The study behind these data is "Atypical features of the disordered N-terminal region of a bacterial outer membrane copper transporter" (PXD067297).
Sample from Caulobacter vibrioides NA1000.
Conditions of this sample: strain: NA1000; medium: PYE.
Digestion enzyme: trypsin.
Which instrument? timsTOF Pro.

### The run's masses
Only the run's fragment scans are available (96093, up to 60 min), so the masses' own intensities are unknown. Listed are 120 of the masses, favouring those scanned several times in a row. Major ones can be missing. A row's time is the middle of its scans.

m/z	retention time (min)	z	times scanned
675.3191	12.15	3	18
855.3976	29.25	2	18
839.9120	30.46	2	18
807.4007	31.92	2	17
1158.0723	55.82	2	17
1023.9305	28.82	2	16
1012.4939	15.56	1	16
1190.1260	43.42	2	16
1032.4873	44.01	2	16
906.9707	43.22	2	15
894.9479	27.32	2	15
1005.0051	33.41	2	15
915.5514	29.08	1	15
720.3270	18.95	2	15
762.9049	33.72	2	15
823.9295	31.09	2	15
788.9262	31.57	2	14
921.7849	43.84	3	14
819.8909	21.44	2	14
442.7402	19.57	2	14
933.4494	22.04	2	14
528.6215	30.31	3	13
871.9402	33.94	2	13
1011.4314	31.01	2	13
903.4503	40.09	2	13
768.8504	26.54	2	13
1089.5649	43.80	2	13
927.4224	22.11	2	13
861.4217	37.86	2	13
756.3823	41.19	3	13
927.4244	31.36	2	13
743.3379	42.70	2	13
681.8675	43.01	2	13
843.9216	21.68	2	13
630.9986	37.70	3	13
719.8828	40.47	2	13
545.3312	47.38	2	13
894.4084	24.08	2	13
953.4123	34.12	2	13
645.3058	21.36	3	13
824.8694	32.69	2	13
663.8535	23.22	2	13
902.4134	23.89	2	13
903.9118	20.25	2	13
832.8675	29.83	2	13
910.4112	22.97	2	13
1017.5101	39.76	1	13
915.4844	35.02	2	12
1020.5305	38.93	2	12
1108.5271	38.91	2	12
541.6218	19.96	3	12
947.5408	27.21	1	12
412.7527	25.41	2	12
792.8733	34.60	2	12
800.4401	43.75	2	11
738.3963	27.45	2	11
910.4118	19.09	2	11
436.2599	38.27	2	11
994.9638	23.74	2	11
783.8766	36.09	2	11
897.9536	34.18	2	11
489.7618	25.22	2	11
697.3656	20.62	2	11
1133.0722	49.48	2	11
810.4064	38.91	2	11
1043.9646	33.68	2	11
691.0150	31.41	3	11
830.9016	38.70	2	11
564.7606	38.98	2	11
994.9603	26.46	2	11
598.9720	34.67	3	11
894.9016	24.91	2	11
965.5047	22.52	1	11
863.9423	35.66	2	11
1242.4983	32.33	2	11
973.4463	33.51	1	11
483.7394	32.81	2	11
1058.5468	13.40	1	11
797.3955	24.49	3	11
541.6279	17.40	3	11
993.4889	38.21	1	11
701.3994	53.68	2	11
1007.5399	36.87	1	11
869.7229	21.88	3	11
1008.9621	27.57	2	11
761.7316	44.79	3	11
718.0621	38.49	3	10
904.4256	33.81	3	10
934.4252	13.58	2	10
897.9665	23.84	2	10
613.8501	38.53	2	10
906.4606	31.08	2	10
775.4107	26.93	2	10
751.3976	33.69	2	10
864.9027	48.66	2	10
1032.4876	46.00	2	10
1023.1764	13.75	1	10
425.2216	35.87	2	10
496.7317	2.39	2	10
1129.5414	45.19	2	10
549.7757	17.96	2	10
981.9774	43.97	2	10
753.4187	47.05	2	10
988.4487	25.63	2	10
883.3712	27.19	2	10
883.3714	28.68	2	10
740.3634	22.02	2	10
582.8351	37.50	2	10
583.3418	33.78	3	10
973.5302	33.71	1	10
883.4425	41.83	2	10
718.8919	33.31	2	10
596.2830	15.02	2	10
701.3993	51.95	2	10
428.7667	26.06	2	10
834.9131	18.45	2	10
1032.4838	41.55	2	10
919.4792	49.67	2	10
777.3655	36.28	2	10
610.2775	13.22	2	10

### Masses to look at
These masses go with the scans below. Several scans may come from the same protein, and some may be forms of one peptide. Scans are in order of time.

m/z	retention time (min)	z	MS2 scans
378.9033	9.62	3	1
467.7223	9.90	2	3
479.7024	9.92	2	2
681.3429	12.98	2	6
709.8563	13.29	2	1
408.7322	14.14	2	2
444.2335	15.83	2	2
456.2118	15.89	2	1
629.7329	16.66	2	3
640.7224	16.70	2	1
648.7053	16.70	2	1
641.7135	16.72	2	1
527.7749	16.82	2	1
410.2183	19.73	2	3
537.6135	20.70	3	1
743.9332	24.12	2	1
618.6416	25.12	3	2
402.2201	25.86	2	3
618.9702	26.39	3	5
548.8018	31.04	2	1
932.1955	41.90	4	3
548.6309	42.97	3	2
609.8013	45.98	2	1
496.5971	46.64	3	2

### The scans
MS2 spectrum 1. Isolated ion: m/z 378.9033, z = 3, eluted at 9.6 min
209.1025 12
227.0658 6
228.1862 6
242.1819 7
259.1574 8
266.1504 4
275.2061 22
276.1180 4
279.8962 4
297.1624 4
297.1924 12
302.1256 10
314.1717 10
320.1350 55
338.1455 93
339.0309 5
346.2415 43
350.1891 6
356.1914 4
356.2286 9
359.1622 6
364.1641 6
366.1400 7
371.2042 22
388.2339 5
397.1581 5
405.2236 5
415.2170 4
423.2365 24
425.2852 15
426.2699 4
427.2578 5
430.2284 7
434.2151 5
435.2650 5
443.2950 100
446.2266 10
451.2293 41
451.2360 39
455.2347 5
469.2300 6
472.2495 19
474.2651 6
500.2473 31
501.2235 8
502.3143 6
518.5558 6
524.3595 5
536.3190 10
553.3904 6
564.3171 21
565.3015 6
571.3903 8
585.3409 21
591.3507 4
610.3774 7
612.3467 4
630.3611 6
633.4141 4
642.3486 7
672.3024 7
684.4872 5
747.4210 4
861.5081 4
Leading candidate: HAELLKPAKK
Estimated probability: 99%
From: Conserved hypothetical cytosolic protein (CCNA_03401, A0A0H3CET9)
Annotated peaks: b2 209.1025, y2 275.2061, int KPA 297.1924, int AEL 314.1717, b3-H2O 320.1350, b3 338.1455, y3 346.2415, a4 423.2365, y4-H2O 425.2852, y4-NH3 426.2699, y4 443.2950, b4 451.2293, a5 536.3190, b5 564.3171, y5 571.3903

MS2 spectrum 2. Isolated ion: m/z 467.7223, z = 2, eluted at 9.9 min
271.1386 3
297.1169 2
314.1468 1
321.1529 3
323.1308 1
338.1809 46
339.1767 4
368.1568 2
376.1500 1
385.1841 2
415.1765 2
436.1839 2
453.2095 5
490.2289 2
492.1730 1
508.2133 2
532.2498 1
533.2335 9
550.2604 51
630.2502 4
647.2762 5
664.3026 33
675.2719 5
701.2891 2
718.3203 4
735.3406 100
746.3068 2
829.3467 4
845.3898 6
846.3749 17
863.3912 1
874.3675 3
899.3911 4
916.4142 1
Leading candidate: AQANPDYR
Estimated probability: 99%
From: Conserved hypothetical cytosolic protein (CCNA_03401, A0A0H3CET9)
Annotated peaks: b3 271.1386, int QAN 314.1468, y2-NH3 321.1529, y2 338.1809, b4-NH3 368.1568, int PDY 376.1500, b4 385.1841, y3-NH3 436.1839, y3 453.2095, y4-H2O 532.2498, y4-NH3 533.2335, y4 550.2604, y5-NH3 647.2762, y5 664.3026, y6-NH3 718.3203, y6 735.3406, y7-H2O 845.3898, y7-NH3 846.3749, y7 863.3912

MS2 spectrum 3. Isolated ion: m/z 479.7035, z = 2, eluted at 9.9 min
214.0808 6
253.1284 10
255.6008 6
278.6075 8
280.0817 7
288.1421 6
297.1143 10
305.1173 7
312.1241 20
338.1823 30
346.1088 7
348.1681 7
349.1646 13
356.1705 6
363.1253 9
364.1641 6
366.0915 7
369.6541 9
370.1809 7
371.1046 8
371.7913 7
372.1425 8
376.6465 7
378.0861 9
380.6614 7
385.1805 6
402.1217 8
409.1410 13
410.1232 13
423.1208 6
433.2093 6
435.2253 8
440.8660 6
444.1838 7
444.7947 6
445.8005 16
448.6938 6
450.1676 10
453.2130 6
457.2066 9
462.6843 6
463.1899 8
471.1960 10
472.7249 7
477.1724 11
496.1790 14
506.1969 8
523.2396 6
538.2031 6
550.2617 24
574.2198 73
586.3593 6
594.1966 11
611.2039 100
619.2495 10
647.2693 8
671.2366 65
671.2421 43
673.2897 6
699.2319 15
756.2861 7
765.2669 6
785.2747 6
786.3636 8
Relative to scan 2, the neutral mass is about 23.96 Da heavier. Shared peaks include that scan's b4 and y2. Moved by the same mass: that scan's y3 to 477.1724, y4 to 574.2198.
Leading candidate: AQANPDYR + an aluminium ion in place of three protons (+23.958 Da) (site open)
Estimated probability: 90%
From: Conserved hypothetical cytosolic protein (CCNA_03401, A0A0H3CET9)
Annotated peaks: b3-H2O 253.1284, y4-H2O^2+ 278.6075, y2 338.1823, b4 385.1805, y7^2+ 444.1838, y3 477.1724, y4 574.2198, y5-NH3 671.2366

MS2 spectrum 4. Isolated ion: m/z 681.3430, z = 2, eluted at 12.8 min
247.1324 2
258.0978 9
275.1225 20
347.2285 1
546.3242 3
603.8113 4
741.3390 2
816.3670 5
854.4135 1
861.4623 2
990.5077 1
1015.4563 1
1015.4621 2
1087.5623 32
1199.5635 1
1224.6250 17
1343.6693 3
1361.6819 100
Leading candidate: HHPEVTDAQISK
Estimated probability: 99%
From: Conserved hypothetical cytosolic protein (CCNA_03401, A0A0H3CET9)
Annotated peaks: a2 247.1324, b2 275.1225, y3 347.2285, y5 546.3242, y11-H2O^2+ 603.8113, b7 816.3670, y8 861.4623, y9 990.5077, b9 1015.4563, y10 1087.5623, y11 1224.6250, p 1361.6819

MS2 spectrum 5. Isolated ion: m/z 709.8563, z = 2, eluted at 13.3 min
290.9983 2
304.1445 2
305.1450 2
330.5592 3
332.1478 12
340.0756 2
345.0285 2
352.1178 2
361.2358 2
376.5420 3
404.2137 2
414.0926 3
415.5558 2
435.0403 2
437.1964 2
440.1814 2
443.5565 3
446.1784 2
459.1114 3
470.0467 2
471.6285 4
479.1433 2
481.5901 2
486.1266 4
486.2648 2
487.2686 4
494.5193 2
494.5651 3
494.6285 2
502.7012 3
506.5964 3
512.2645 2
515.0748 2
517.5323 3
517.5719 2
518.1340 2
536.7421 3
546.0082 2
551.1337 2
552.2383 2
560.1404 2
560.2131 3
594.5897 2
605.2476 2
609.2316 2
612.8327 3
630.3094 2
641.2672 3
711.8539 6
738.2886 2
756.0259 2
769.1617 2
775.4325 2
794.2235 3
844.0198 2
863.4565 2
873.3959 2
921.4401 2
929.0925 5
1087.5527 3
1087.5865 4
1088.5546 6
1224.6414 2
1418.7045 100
Leading candidate: no reliable match

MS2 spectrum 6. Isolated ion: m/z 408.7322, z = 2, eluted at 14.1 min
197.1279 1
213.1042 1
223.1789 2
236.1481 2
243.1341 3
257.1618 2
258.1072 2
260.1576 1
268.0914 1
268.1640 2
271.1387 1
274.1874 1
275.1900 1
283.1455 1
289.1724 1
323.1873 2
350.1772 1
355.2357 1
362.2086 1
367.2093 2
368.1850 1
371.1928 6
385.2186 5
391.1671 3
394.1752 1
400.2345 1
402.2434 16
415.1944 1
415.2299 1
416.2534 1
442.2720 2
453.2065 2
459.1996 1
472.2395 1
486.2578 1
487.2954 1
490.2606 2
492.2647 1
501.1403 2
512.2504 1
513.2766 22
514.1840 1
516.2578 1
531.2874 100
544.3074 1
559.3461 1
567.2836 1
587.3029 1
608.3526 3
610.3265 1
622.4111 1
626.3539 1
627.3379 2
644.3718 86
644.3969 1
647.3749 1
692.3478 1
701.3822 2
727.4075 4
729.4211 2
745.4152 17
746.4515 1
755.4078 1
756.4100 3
Leading candidate: ATIEQVR
Estimated probability: 99%
From: Conserved hypothetical cytosolic protein (CCNA_03401, A0A0H3CET9)
Annotated peaks: int IE 243.1341, y2-NH3 257.1618, int EQ 258.1072, b3-H2O 268.1640, y2 274.1874, int IEQ 371.1928, y3-NH3 385.2186, y3 402.2434, int TIEQ 472.2395, y4-H2O 513.2766, y4 531.2874, y5-H2O 626.3539, y5-NH3 627.3379, y5 644.3718, y6-H2O 727.4075, y6 745.4152

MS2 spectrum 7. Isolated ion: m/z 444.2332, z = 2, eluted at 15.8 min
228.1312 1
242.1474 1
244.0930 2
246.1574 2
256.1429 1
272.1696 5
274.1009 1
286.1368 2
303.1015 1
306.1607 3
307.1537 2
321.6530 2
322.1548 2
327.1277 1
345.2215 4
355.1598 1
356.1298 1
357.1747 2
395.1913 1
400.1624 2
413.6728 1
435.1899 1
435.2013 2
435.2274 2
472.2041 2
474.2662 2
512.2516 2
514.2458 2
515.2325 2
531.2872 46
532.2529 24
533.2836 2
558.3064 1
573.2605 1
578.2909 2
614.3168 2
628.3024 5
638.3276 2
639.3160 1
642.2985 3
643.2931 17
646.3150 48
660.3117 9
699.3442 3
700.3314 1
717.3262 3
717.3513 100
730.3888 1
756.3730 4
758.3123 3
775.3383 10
Leading candidate: GIADGEVAR
Estimated probability: 99%
From: Conserved hypothetical cytosolic protein (CCNA_03401, A0A0H3CET9)
Annotated peaks: b3 242.1474, int ADG 244.0930, y2 246.1574, int GEV 286.1368, y3 345.2215, b4 357.1747, p-H2O^2+ 435.2274, y4 474.2662, y5 531.2872, a7 614.3168, y6-H2O 628.3024, b7 642.2985, y6 646.3150, y7-H2O 699.3442, y7-NH3 700.3314, y7 717.3513

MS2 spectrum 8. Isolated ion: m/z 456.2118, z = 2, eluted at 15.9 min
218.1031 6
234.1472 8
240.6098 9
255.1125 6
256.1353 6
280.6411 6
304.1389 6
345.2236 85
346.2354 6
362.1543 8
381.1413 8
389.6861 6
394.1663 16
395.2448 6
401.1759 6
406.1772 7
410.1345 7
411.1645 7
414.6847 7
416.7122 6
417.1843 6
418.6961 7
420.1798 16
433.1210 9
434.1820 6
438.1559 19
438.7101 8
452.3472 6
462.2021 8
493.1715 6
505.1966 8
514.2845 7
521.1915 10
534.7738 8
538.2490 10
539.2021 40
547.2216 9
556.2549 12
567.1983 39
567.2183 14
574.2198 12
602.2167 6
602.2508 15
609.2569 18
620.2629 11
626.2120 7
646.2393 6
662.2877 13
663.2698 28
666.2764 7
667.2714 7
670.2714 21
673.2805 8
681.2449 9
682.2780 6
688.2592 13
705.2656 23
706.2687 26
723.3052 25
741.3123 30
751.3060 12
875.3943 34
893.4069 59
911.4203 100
Compared with scan 7, this peptide measures about 23.96 Da heavier. Recurring here: that scan's y3. Shifted by that mass: scan 7's y6 to 670.2714, y7 to 741.3123.
Leading candidate: GIADGEVAR plus an aluminium ion in place of three protons (+23.958 Da), site not determined
Estimated probability: 90%
From: Conserved hypothetical cytosolic protein (CCNA_03401, A0A0H3CET9)
Annotated peaks: y3 345.2236, y7-H2O^2+ 362.1543, y8-H2O^2+ 418.6961, b5 438.1559, a6 539.2021, b6 567.1983, b7 666.2764, y6 670.2714, y7-H2O 723.3052, y7 741.3123, p 911.4203

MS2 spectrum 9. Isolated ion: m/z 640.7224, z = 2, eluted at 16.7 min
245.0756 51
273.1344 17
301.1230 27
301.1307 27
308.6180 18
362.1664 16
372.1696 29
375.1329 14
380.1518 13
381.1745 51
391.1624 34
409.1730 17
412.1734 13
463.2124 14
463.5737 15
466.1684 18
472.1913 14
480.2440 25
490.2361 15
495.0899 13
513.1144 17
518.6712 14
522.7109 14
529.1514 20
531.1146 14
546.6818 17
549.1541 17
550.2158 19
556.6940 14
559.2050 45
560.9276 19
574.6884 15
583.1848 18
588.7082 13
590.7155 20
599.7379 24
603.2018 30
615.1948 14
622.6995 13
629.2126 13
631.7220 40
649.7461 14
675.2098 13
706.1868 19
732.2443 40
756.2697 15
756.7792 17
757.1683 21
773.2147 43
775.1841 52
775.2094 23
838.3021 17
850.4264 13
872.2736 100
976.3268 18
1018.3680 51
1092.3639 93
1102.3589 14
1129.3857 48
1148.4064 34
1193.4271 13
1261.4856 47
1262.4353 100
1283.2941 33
Leading candidate: STGYVDEEDED and a sodium ion in place of a proton (+21.982 Da), position not fixed by the fragments
Estimated probability: 90%
From: Conserved hypothetical cytosolic protein (CCNA_03401, A0A0H3CET9)
Annotated peaks: y2-H2O 245.0756, b4-H2O 391.1624, b4 409.1730, b5-H2O 490.2361, p-H2O^2+ 631.7220, b7-H2O 756.2697, y6 773.2147, y7 872.2736, b9 1018.3680, y9 1092.3639, b10-H2O 1129.3857, y10 1193.4271

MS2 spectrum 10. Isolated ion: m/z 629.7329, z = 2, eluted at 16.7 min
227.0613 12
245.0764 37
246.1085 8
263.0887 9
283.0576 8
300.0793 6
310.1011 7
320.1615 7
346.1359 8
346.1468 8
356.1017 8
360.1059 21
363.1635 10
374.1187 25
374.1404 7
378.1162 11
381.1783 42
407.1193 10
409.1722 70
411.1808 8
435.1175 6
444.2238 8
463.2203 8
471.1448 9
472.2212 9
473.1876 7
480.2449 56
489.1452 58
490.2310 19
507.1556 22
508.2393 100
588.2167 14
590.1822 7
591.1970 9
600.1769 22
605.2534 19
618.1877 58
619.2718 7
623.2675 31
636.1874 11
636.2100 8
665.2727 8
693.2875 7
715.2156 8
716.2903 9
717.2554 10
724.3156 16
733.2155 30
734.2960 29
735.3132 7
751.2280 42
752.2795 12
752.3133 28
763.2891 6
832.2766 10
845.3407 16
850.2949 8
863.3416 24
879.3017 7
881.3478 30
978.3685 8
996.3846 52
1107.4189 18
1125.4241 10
Compared with scan 9, the neutral mass is about 21.98 Da lighter. The peaks in common include scan 9's b4. Moved by the same mass: scan 9's b9 to 996.3846, y6 to 751.2280, y7 to 850.2949.
Leading candidate: STGYVDEEDED
Estimated probability: 99%
From: Conserved hypothetical cytosolic protein (CCNA_03401, A0A0H3CET9)
Annotated peaks: y2-H2O 245.0764, b3 246.1085, y2 263.0887, int GYV 320.1615, y3-H2O 360.1059, int DEE 374.1187, y3 378.1162, a4 381.1783, b4 409.1722, int VDEE 473.1876, a5 480.2449, y4-H2O 489.1452, b5-H2O 490.2310, y4 507.1556, b5 508.2393, b6-H2O 605.2534, y5-H2O 618.1877, b6 623.2675, y5 636.2100, a7 724.3156, y6-H2O 733.2155, b7-H2O 734.2960, y6 751.2280, b7 752.3133, y7-H2O 832.2766, y7 850.2949, b8-H2O 863.3416, b8 881.3478, b9-H2O 978.3685, b9 996.3846, b10-H2O 1107.4189, b10 1125.4241

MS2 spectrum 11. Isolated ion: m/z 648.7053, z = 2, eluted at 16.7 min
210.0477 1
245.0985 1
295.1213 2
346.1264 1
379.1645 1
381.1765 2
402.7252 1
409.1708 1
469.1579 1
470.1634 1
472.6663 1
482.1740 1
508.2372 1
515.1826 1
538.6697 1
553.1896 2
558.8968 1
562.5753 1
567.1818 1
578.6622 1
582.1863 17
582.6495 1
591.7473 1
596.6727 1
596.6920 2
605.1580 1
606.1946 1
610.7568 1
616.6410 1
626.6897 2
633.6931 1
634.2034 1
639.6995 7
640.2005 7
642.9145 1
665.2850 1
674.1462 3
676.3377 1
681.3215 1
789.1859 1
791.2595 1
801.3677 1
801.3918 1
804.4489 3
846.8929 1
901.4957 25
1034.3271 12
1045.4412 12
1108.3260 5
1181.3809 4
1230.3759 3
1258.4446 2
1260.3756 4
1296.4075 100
Leading candidate: STGYVDEEDED, carrying a calcium ion in place of two protons (+37.947 Da) at an undetermined site
Estimated probability: 40%
From: Conserved hypothetical cytosolic protein (CCNA_03401, A0A0H3CET9), if the peptide is right
Annotated peaks: a4 381.1765, b4 409.1708, b5 508.2372, p-H2O^2+ 639.6995, p-NH3^2+ 640.2005, y5 674.1462, b9 1034.3271, y9 1108.3260, p 1296.4075

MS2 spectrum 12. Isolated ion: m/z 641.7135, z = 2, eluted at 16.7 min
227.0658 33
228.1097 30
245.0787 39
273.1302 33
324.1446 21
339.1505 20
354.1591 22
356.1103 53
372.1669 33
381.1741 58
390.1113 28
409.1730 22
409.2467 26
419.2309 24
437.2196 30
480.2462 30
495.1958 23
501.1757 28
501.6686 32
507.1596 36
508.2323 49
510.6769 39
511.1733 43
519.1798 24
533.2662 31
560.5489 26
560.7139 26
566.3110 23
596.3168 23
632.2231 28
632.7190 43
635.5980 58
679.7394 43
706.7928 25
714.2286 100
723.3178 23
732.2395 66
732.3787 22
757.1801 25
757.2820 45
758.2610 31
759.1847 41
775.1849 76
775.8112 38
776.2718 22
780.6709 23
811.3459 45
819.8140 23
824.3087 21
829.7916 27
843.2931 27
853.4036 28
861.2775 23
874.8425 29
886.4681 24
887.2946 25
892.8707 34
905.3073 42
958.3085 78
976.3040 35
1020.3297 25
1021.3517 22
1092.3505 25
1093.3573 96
Compared with scan 10, the neutral mass is about 23.96 Da heavier. Recurring here: that scan's b4, b5 and y4. Shifted by that mass: scan 10's b7 to 776.2718, b8 to 905.3073, b9 to 1020.3297, y6 to 775.1849.
Leading candidate: STGYVDEEDED, carrying an aluminium ion in place of three protons (+23.958 Da) at an undetermined site
Estimated probability: 90%
From: Conserved hypothetical cytosolic protein (CCNA_03401, A0A0H3CET9)
Annotated peaks: y2-H2O 245.0787, a4 381.1741, b4 409.1730, a5 480.2462, y4 507.1596, b5 508.2323, p-H2O^2+ 632.7190, y6-H2O 757.1801, b7-H2O 758.2610, y6 775.1849, b7 776.2718, b8-H2O 887.2946, b8 905.3073, b9 1020.3297

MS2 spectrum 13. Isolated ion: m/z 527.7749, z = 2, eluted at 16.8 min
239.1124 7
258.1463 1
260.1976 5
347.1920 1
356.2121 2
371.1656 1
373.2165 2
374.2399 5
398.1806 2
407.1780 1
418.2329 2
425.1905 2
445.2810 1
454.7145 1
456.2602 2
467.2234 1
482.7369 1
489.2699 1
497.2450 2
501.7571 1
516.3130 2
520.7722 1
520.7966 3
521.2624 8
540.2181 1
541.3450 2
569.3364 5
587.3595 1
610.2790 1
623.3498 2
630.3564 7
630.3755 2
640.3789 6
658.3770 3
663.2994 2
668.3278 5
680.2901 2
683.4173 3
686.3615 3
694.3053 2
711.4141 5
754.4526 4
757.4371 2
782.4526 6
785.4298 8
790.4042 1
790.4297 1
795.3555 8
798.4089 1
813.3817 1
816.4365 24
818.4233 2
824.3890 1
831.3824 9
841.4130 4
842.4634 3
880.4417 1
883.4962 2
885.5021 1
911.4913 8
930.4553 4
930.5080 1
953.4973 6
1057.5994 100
Leading candidate: THWNAANIK
Estimated probability: 99%
From: Conserved hypothetical cytosolic protein (CCNA_03401, A0A0H3CET9)
Annotated peaks: b2 239.1124, y2 260.1976, int NAAN 371.1656, y3 374.2399, b7^2+ 398.1806, b3-H2O 407.1780, b3 425.1905, y4 445.2810, b8^2+ 454.7145, y5 516.3130, b5 610.2790, y6 630.3564, b6-H2O 663.2994, b7 795.3555, y7 816.4365, y8 953.4973

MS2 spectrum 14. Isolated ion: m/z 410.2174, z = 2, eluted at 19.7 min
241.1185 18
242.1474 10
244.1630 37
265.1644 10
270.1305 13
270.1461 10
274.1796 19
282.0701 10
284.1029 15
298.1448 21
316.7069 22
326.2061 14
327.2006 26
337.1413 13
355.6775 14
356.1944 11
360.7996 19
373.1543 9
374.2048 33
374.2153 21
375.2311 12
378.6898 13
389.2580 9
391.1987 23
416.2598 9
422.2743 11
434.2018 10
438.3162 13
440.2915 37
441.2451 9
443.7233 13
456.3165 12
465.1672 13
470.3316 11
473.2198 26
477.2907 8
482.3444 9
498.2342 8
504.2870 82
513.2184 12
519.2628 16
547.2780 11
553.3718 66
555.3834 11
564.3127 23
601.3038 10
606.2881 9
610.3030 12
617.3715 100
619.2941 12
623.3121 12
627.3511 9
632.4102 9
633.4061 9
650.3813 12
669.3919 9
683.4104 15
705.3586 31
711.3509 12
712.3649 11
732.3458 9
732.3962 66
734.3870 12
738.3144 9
Leading candidate: SDILM[Oxidation]PK
Estimated probability: 99%
From: Conserved hypothetical cytosolic protein (CCNA_03401, A0A0H3CET9)
Annotated peaks: y2 244.1630, b3-H2O 298.1448, y3-CH4SO 327.2006, y3 391.1987, y4 504.2870, y5-CH4SO 553.3718, y5 617.3715, y6 732.3962

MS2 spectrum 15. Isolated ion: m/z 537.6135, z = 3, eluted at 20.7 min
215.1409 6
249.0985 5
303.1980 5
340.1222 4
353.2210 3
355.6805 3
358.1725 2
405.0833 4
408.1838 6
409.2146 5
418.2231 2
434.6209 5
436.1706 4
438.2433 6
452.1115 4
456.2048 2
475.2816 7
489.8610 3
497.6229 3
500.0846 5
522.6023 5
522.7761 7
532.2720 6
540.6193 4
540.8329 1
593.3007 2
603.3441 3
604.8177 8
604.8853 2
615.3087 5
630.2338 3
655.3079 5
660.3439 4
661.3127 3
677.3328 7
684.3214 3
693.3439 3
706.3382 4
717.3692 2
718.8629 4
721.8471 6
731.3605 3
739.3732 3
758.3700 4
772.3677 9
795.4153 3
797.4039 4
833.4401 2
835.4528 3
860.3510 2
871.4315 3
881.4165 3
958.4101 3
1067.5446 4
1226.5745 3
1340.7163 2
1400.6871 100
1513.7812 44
Leading candidate: PIGNGQLNREELDR
Estimated probability: 99%
From: Conserved hypothetical cytosolic protein (CCNA_03401, A0A0H3CET9)
Annotated peaks: y6^2+ 409.2146, y8^2+ 522.7761, y4 532.2720, y10^2+ 615.3087, y5 661.3127, b13^2+ 718.8629, y12 1400.6871, y13 1513.7812

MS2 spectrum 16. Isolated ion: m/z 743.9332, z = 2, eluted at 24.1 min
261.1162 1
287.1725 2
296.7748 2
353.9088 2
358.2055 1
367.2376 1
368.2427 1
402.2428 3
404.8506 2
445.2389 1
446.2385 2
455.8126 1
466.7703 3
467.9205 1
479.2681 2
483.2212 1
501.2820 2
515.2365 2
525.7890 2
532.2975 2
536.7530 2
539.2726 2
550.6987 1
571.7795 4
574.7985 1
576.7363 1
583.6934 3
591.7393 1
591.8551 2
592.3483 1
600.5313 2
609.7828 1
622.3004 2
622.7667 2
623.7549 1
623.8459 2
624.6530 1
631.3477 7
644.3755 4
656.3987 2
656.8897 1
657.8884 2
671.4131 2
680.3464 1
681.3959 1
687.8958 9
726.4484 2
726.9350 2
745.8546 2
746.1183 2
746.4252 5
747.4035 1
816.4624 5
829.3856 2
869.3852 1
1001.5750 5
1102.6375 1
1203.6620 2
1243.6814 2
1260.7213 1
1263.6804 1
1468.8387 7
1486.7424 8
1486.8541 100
Leading candidate: ILGTTK[Carbamidomethyl]ATIEQVR
Estimated probability: 40%
From: Conserved hypothetical cytosolic protein (CCNA_03401, A0A0H3CET9), if the peptide is right
Annotated peaks: b4-H2O 367.2376, y3 402.2428, y8^2+ 501.2820, y5 644.3755, b12^2+ 656.8897, b6 671.4131, y7 816.4624, y8 1001.5750, y9 1102.6375, y10 1203.6620, y11-NH3 1243.6814

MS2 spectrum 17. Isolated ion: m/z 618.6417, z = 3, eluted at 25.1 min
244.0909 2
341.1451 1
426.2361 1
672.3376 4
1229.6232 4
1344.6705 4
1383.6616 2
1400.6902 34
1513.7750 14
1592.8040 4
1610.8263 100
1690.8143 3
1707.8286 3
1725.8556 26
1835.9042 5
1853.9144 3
Leading candidate: GADPIGNGQLNREELDR
Estimated probability: 90%
From: Conserved hypothetical cytosolic protein (CCNA_03401, A0A0H3CET9)
Annotated peaks: b3 244.0909, b4 341.1451, y11^2+ 672.3376, y10 1229.6232, y12-NH3 1383.6616, y12 1400.6902, y13 1513.7750, y14-H2O 1592.8040, y14 1610.8263, y15-H2O 1707.8286, y15 1725.8556, p 1853.9144

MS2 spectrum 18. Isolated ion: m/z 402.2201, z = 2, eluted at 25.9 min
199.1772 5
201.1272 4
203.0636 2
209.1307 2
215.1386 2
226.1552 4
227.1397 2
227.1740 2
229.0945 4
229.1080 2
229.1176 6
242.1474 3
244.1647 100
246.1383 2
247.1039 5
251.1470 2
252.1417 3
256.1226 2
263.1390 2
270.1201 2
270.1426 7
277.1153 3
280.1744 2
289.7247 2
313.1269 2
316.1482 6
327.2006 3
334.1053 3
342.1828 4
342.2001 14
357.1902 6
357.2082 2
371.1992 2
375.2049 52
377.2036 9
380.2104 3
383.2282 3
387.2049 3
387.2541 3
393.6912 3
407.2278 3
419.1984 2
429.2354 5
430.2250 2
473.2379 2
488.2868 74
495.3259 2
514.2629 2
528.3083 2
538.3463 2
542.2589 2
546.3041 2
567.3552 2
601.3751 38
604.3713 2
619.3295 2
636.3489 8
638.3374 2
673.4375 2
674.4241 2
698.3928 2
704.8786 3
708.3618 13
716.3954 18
Relative to scan 14, the neutral mass is about 15.99 Da lighter. The peaks in common include scan 14's y2. Moved by the same mass: scan 14's y3 to 375.2049, y4 to 488.2868, y5 to 601.3751, y6 to 716.3954.
Leading candidate: SDILMPK
Estimated probability: 99%
From: Conserved hypothetical cytosolic protein (CCNA_03401, A0A0H3CET9)
Annotated peaks: b2 203.0636, y2-H2O 226.1552, y2-NH3 227.1397, int IL 227.1740, int DI 229.1176, y2 244.1647, b3 316.1482, int LMP 342.1828, int DIL 342.2001, y3 375.2049, b4 429.2354, int DILM 473.2379, y4 488.2868, b5-H2O 542.2589, y5 601.3751, y6-H2O 698.3928, y6 716.3954

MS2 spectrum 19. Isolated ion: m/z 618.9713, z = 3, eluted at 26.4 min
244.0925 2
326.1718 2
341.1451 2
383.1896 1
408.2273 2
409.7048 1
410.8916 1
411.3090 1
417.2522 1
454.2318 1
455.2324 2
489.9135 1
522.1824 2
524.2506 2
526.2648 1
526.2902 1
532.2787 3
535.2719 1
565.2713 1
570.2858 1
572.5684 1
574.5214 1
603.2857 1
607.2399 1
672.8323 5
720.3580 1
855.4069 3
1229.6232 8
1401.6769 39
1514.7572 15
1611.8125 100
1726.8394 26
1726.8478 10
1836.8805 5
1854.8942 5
Leading candidate: GADPIGN[Deamidated]GQLNREELDR
Estimated probability: 40%
From: Conserved hypothetical cytosolic protein (CCNA_03401, A0A0H3CET9), if the peptide is right
Annotated peaks: b3 244.0925, int DPI 326.1718, b4 341.1451, b5 454.2318, y4 532.2787, y11^2+ 672.8323, y15-NH3^2+ 855.4069, y10 1229.6232, y12 1401.6769, y13 1514.7572, y14 1611.8125, y15 1726.8394, p 1854.8942

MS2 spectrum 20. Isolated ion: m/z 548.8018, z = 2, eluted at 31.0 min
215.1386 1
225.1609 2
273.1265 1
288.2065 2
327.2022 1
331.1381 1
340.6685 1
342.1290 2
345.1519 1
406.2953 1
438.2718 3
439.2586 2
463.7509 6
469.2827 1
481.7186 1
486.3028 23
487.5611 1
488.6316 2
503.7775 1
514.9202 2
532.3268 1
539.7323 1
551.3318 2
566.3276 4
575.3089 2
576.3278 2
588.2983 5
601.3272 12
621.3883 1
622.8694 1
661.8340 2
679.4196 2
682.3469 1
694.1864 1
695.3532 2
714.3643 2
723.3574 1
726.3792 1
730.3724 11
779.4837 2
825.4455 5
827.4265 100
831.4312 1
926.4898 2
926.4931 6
Leading candidate: GIVPEDPTLR
Estimated probability: 99%
From: Conserved hypothetical cytosolic protein (CCNA_03401, A0A0H3CET9)
Annotated peaks: int TL 215.1386, y2 288.2065, int PED 342.1290, y8^2+ 463.7509, y4 486.3028, y5 601.3272, y6 730.3724, y7 827.4265, y8 926.4931

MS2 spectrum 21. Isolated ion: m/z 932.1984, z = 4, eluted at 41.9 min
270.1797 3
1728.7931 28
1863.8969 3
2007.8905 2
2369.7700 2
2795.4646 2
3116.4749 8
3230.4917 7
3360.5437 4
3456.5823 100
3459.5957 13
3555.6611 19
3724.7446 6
Against scan 20, the neutral mass is about 2629.18 Da heavier. Moved by the same mass: scan 20's y5 to 3230.4917 (y28 here), y7 to 3456.5823 (y30 here), y8 to 3555.6611 (y31 here).
Leading candidate: GIVPEDPTLRPASEAGQFEPEVEEEEEDFRAPR
Estimated probability: 60%
From: Conserved hypothetical cytosolic protein (CCNA_03401, A0A0H3CET9), if the peptide is right
Annotated peaks: b3 270.1797, y30^2+ 1728.7931, y16 2007.8905, y28 3230.4917, y30 3456.5823, y31 3555.6611

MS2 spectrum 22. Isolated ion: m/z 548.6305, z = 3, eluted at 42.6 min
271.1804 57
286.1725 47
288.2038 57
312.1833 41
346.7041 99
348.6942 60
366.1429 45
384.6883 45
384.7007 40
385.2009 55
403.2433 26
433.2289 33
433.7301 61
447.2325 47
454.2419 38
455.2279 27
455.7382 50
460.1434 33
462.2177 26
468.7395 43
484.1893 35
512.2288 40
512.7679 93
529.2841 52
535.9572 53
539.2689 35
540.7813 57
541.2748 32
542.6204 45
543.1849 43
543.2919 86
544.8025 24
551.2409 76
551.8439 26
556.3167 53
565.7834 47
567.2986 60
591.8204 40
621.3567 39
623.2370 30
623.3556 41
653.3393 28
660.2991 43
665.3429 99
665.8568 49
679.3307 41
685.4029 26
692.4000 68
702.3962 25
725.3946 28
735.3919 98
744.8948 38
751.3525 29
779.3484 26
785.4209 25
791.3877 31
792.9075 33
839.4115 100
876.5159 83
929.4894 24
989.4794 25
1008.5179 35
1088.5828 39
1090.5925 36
Leading candidate: RQDRPDAIAWFLR
Estimated probability: 99%
From: Conserved hypothetical cytosolic protein (CCNA_03401, A0A0H3CET9)
Annotated peaks: y2-NH3 271.1804, y2 288.2038, y5^2+ 346.7041, b6^2+ 384.6883, y6^2+ 403.2433, b4-NH3 539.2689, p-H2O^3+ 542.6204, y9^2+ 544.8025, y4 621.3567, b5 653.3393, y5 692.4000, b12^2+ 735.3919, b6-NH3 751.3525, b7 839.4115, y7 876.5159, y9 1088.5828

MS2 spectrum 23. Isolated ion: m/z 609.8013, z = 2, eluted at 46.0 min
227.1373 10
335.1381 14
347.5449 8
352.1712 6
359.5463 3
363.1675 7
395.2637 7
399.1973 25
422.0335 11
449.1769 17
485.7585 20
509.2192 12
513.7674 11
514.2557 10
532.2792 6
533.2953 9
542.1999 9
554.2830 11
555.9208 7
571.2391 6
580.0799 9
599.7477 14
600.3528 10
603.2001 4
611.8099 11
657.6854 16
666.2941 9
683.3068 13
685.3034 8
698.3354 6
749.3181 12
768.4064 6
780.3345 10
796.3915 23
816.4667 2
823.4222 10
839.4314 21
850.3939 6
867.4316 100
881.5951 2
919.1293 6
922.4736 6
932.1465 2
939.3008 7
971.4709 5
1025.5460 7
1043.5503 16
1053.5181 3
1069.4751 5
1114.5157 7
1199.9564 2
Leading candidate: QDRPDAIAWF
Estimated probability: 60%
From: Conserved hypothetical cytosolic protein (CCNA_03401, A0A0H3CET9), if the peptide is right
Annotated peaks: y2 352.1712, b6-NH3 666.2941, b6 683.3068, b7 796.3915, a8 839.4314, b8-NH3 850.3939, b8 867.4316, b9 1053.5181

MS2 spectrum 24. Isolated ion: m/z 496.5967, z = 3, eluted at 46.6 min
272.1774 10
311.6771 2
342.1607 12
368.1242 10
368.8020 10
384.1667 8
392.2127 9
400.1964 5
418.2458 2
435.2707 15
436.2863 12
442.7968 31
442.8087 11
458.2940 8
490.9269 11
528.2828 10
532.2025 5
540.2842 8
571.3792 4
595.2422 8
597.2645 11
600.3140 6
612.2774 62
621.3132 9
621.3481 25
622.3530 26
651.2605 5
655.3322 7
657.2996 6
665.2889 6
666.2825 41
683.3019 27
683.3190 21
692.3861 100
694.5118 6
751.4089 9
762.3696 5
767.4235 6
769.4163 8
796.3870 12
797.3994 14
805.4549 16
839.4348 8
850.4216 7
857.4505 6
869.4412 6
Relative to scan 22, the neutral mass is about 156.10 Da lighter. Recurring here: that scan's y4 and y5. Moved by the same mass: scan 22's b7 to 683.3190 (b6 here).
Leading candidate: QDRPDAIAWFLR
Estimated probability: 99%
From: Conserved hypothetical cytosolic protein (CCNA_03401, A0A0H3CET9)
Annotated peaks: b6^2+ 342.1607, b3 400.1964, y3-NH3 418.2458, y3 435.2707, p-NH3^3+ 490.9269, b5-NH3 595.2422, b5 612.2774, y4 621.3481, b6-H2O 665.2889, b6-NH3 666.2825, b6 683.3190, y5 692.3861, b7 796.3870, b8-NH3 850.4216

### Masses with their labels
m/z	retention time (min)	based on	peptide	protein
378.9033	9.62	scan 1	HAELLKPAKK	Conserved hypothetical cytosolic protein (A0A0H3CET9)
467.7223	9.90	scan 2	AQANPDYR	Conserved hypothetical cytosolic protein (A0A0H3CET9)
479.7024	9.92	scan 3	AQANPDYR plus an aluminium ion in place of three protons (+23.958 Da), site not determined	Conserved hypothetical cytosolic protein (A0A0H3CET9)
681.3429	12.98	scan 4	HHPEVTDAQISK	Conserved hypothetical cytosolic protein (A0A0H3CET9)
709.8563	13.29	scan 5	unassigned	-
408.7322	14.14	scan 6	ATIEQVR	Conserved hypothetical cytosolic protein (A0A0H3CET9)
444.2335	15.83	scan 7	GIADGEVAR	Conserved hypothetical cytosolic protein (A0A0H3CET9)
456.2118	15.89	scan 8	GIADGEVAR and an aluminium ion in place of three protons (+23.958 Da), position not fixed by the fragments	Conserved hypothetical cytosolic protein (A0A0H3CET9)
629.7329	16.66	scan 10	STGYVDEEDED	Conserved hypothetical cytosolic protein (A0A0H3CET9)
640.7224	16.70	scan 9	STGYVDEEDED with a sodium ion in place of a proton (+21.982 Da); the site is not settled	Conserved hypothetical cytosolic protein (A0A0H3CET9)
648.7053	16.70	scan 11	STGYVDEEDED and a calcium ion in place of two protons (+37.947 Da), position not fixed by the fragments (only a guess)	Conserved hypothetical cytosolic protein (A0A0H3CET9), if the peptide is right
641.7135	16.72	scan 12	STGYVDEEDED and an aluminium ion in place of three protons (+23.958 Da), position not fixed by the fragments	Conserved hypothetical cytosolic protein (A0A0H3CET9)
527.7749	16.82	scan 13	THWNAANIK	Conserved hypothetical cytosolic protein (A0A0H3CET9)
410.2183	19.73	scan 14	SDILM[Oxidation]PK	Conserved hypothetical cytosolic protein (A0A0H3CET9)
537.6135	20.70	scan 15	PIGNGQLNREELDR	Conserved hypothetical cytosolic protein (A0A0H3CET9)
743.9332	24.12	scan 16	ILGTTK[Carbamidomethyl]ATIEQVR (only a guess)	Conserved hypothetical cytosolic protein (A0A0H3CET9), if the peptide is right
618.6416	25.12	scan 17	GADPIGNGQLNREELDR	Conserved hypothetical cytosolic protein (A0A0H3CET9)
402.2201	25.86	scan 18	SDILMPK	Conserved hypothetical cytosolic protein (A0A0H3CET9)
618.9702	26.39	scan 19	GADPIGN[Deamidated]GQLNREELDR (only a guess)	Conserved hypothetical cytosolic protein (A0A0H3CET9), if the peptide is right
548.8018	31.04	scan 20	GIVPEDPTLR	Conserved hypothetical cytosolic protein (A0A0H3CET9)
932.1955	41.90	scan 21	GIVPEDPTLRPASEAGQFEPEVEEEEEDFRAPR (uncertain)	Conserved hypothetical cytosolic protein (A0A0H3CET9), if the peptide is right
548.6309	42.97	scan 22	RQDRPDAIAWFLR	Conserved hypothetical cytosolic protein (A0A0H3CET9)
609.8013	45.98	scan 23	QDRPDAIAWF (uncertain)	Conserved hypothetical cytosolic protein (A0A0H3CET9), if the peptide is right
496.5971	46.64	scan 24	QDRPDAIAWFLR	Conserved hypothetical cytosolic protein (A0A0H3CET9)

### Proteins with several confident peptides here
- Scans 1, 2, 3, 4, 6, 7, 8, 9, 10, 12, 13, 14, 15, 17, 18, 20, 22 and 24: 13 peptides of Conserved hypothetical cytosolic protein (CCNA_03401, A0A0H3CET9). These scans cover residues 2-8, 38-46, 50-74, 82-91, 101-125, 132-138, 141-149, 183-192 and 227-237 of its 237 residues. Scans 11, 16, 19, 21 and 23 may belong here too.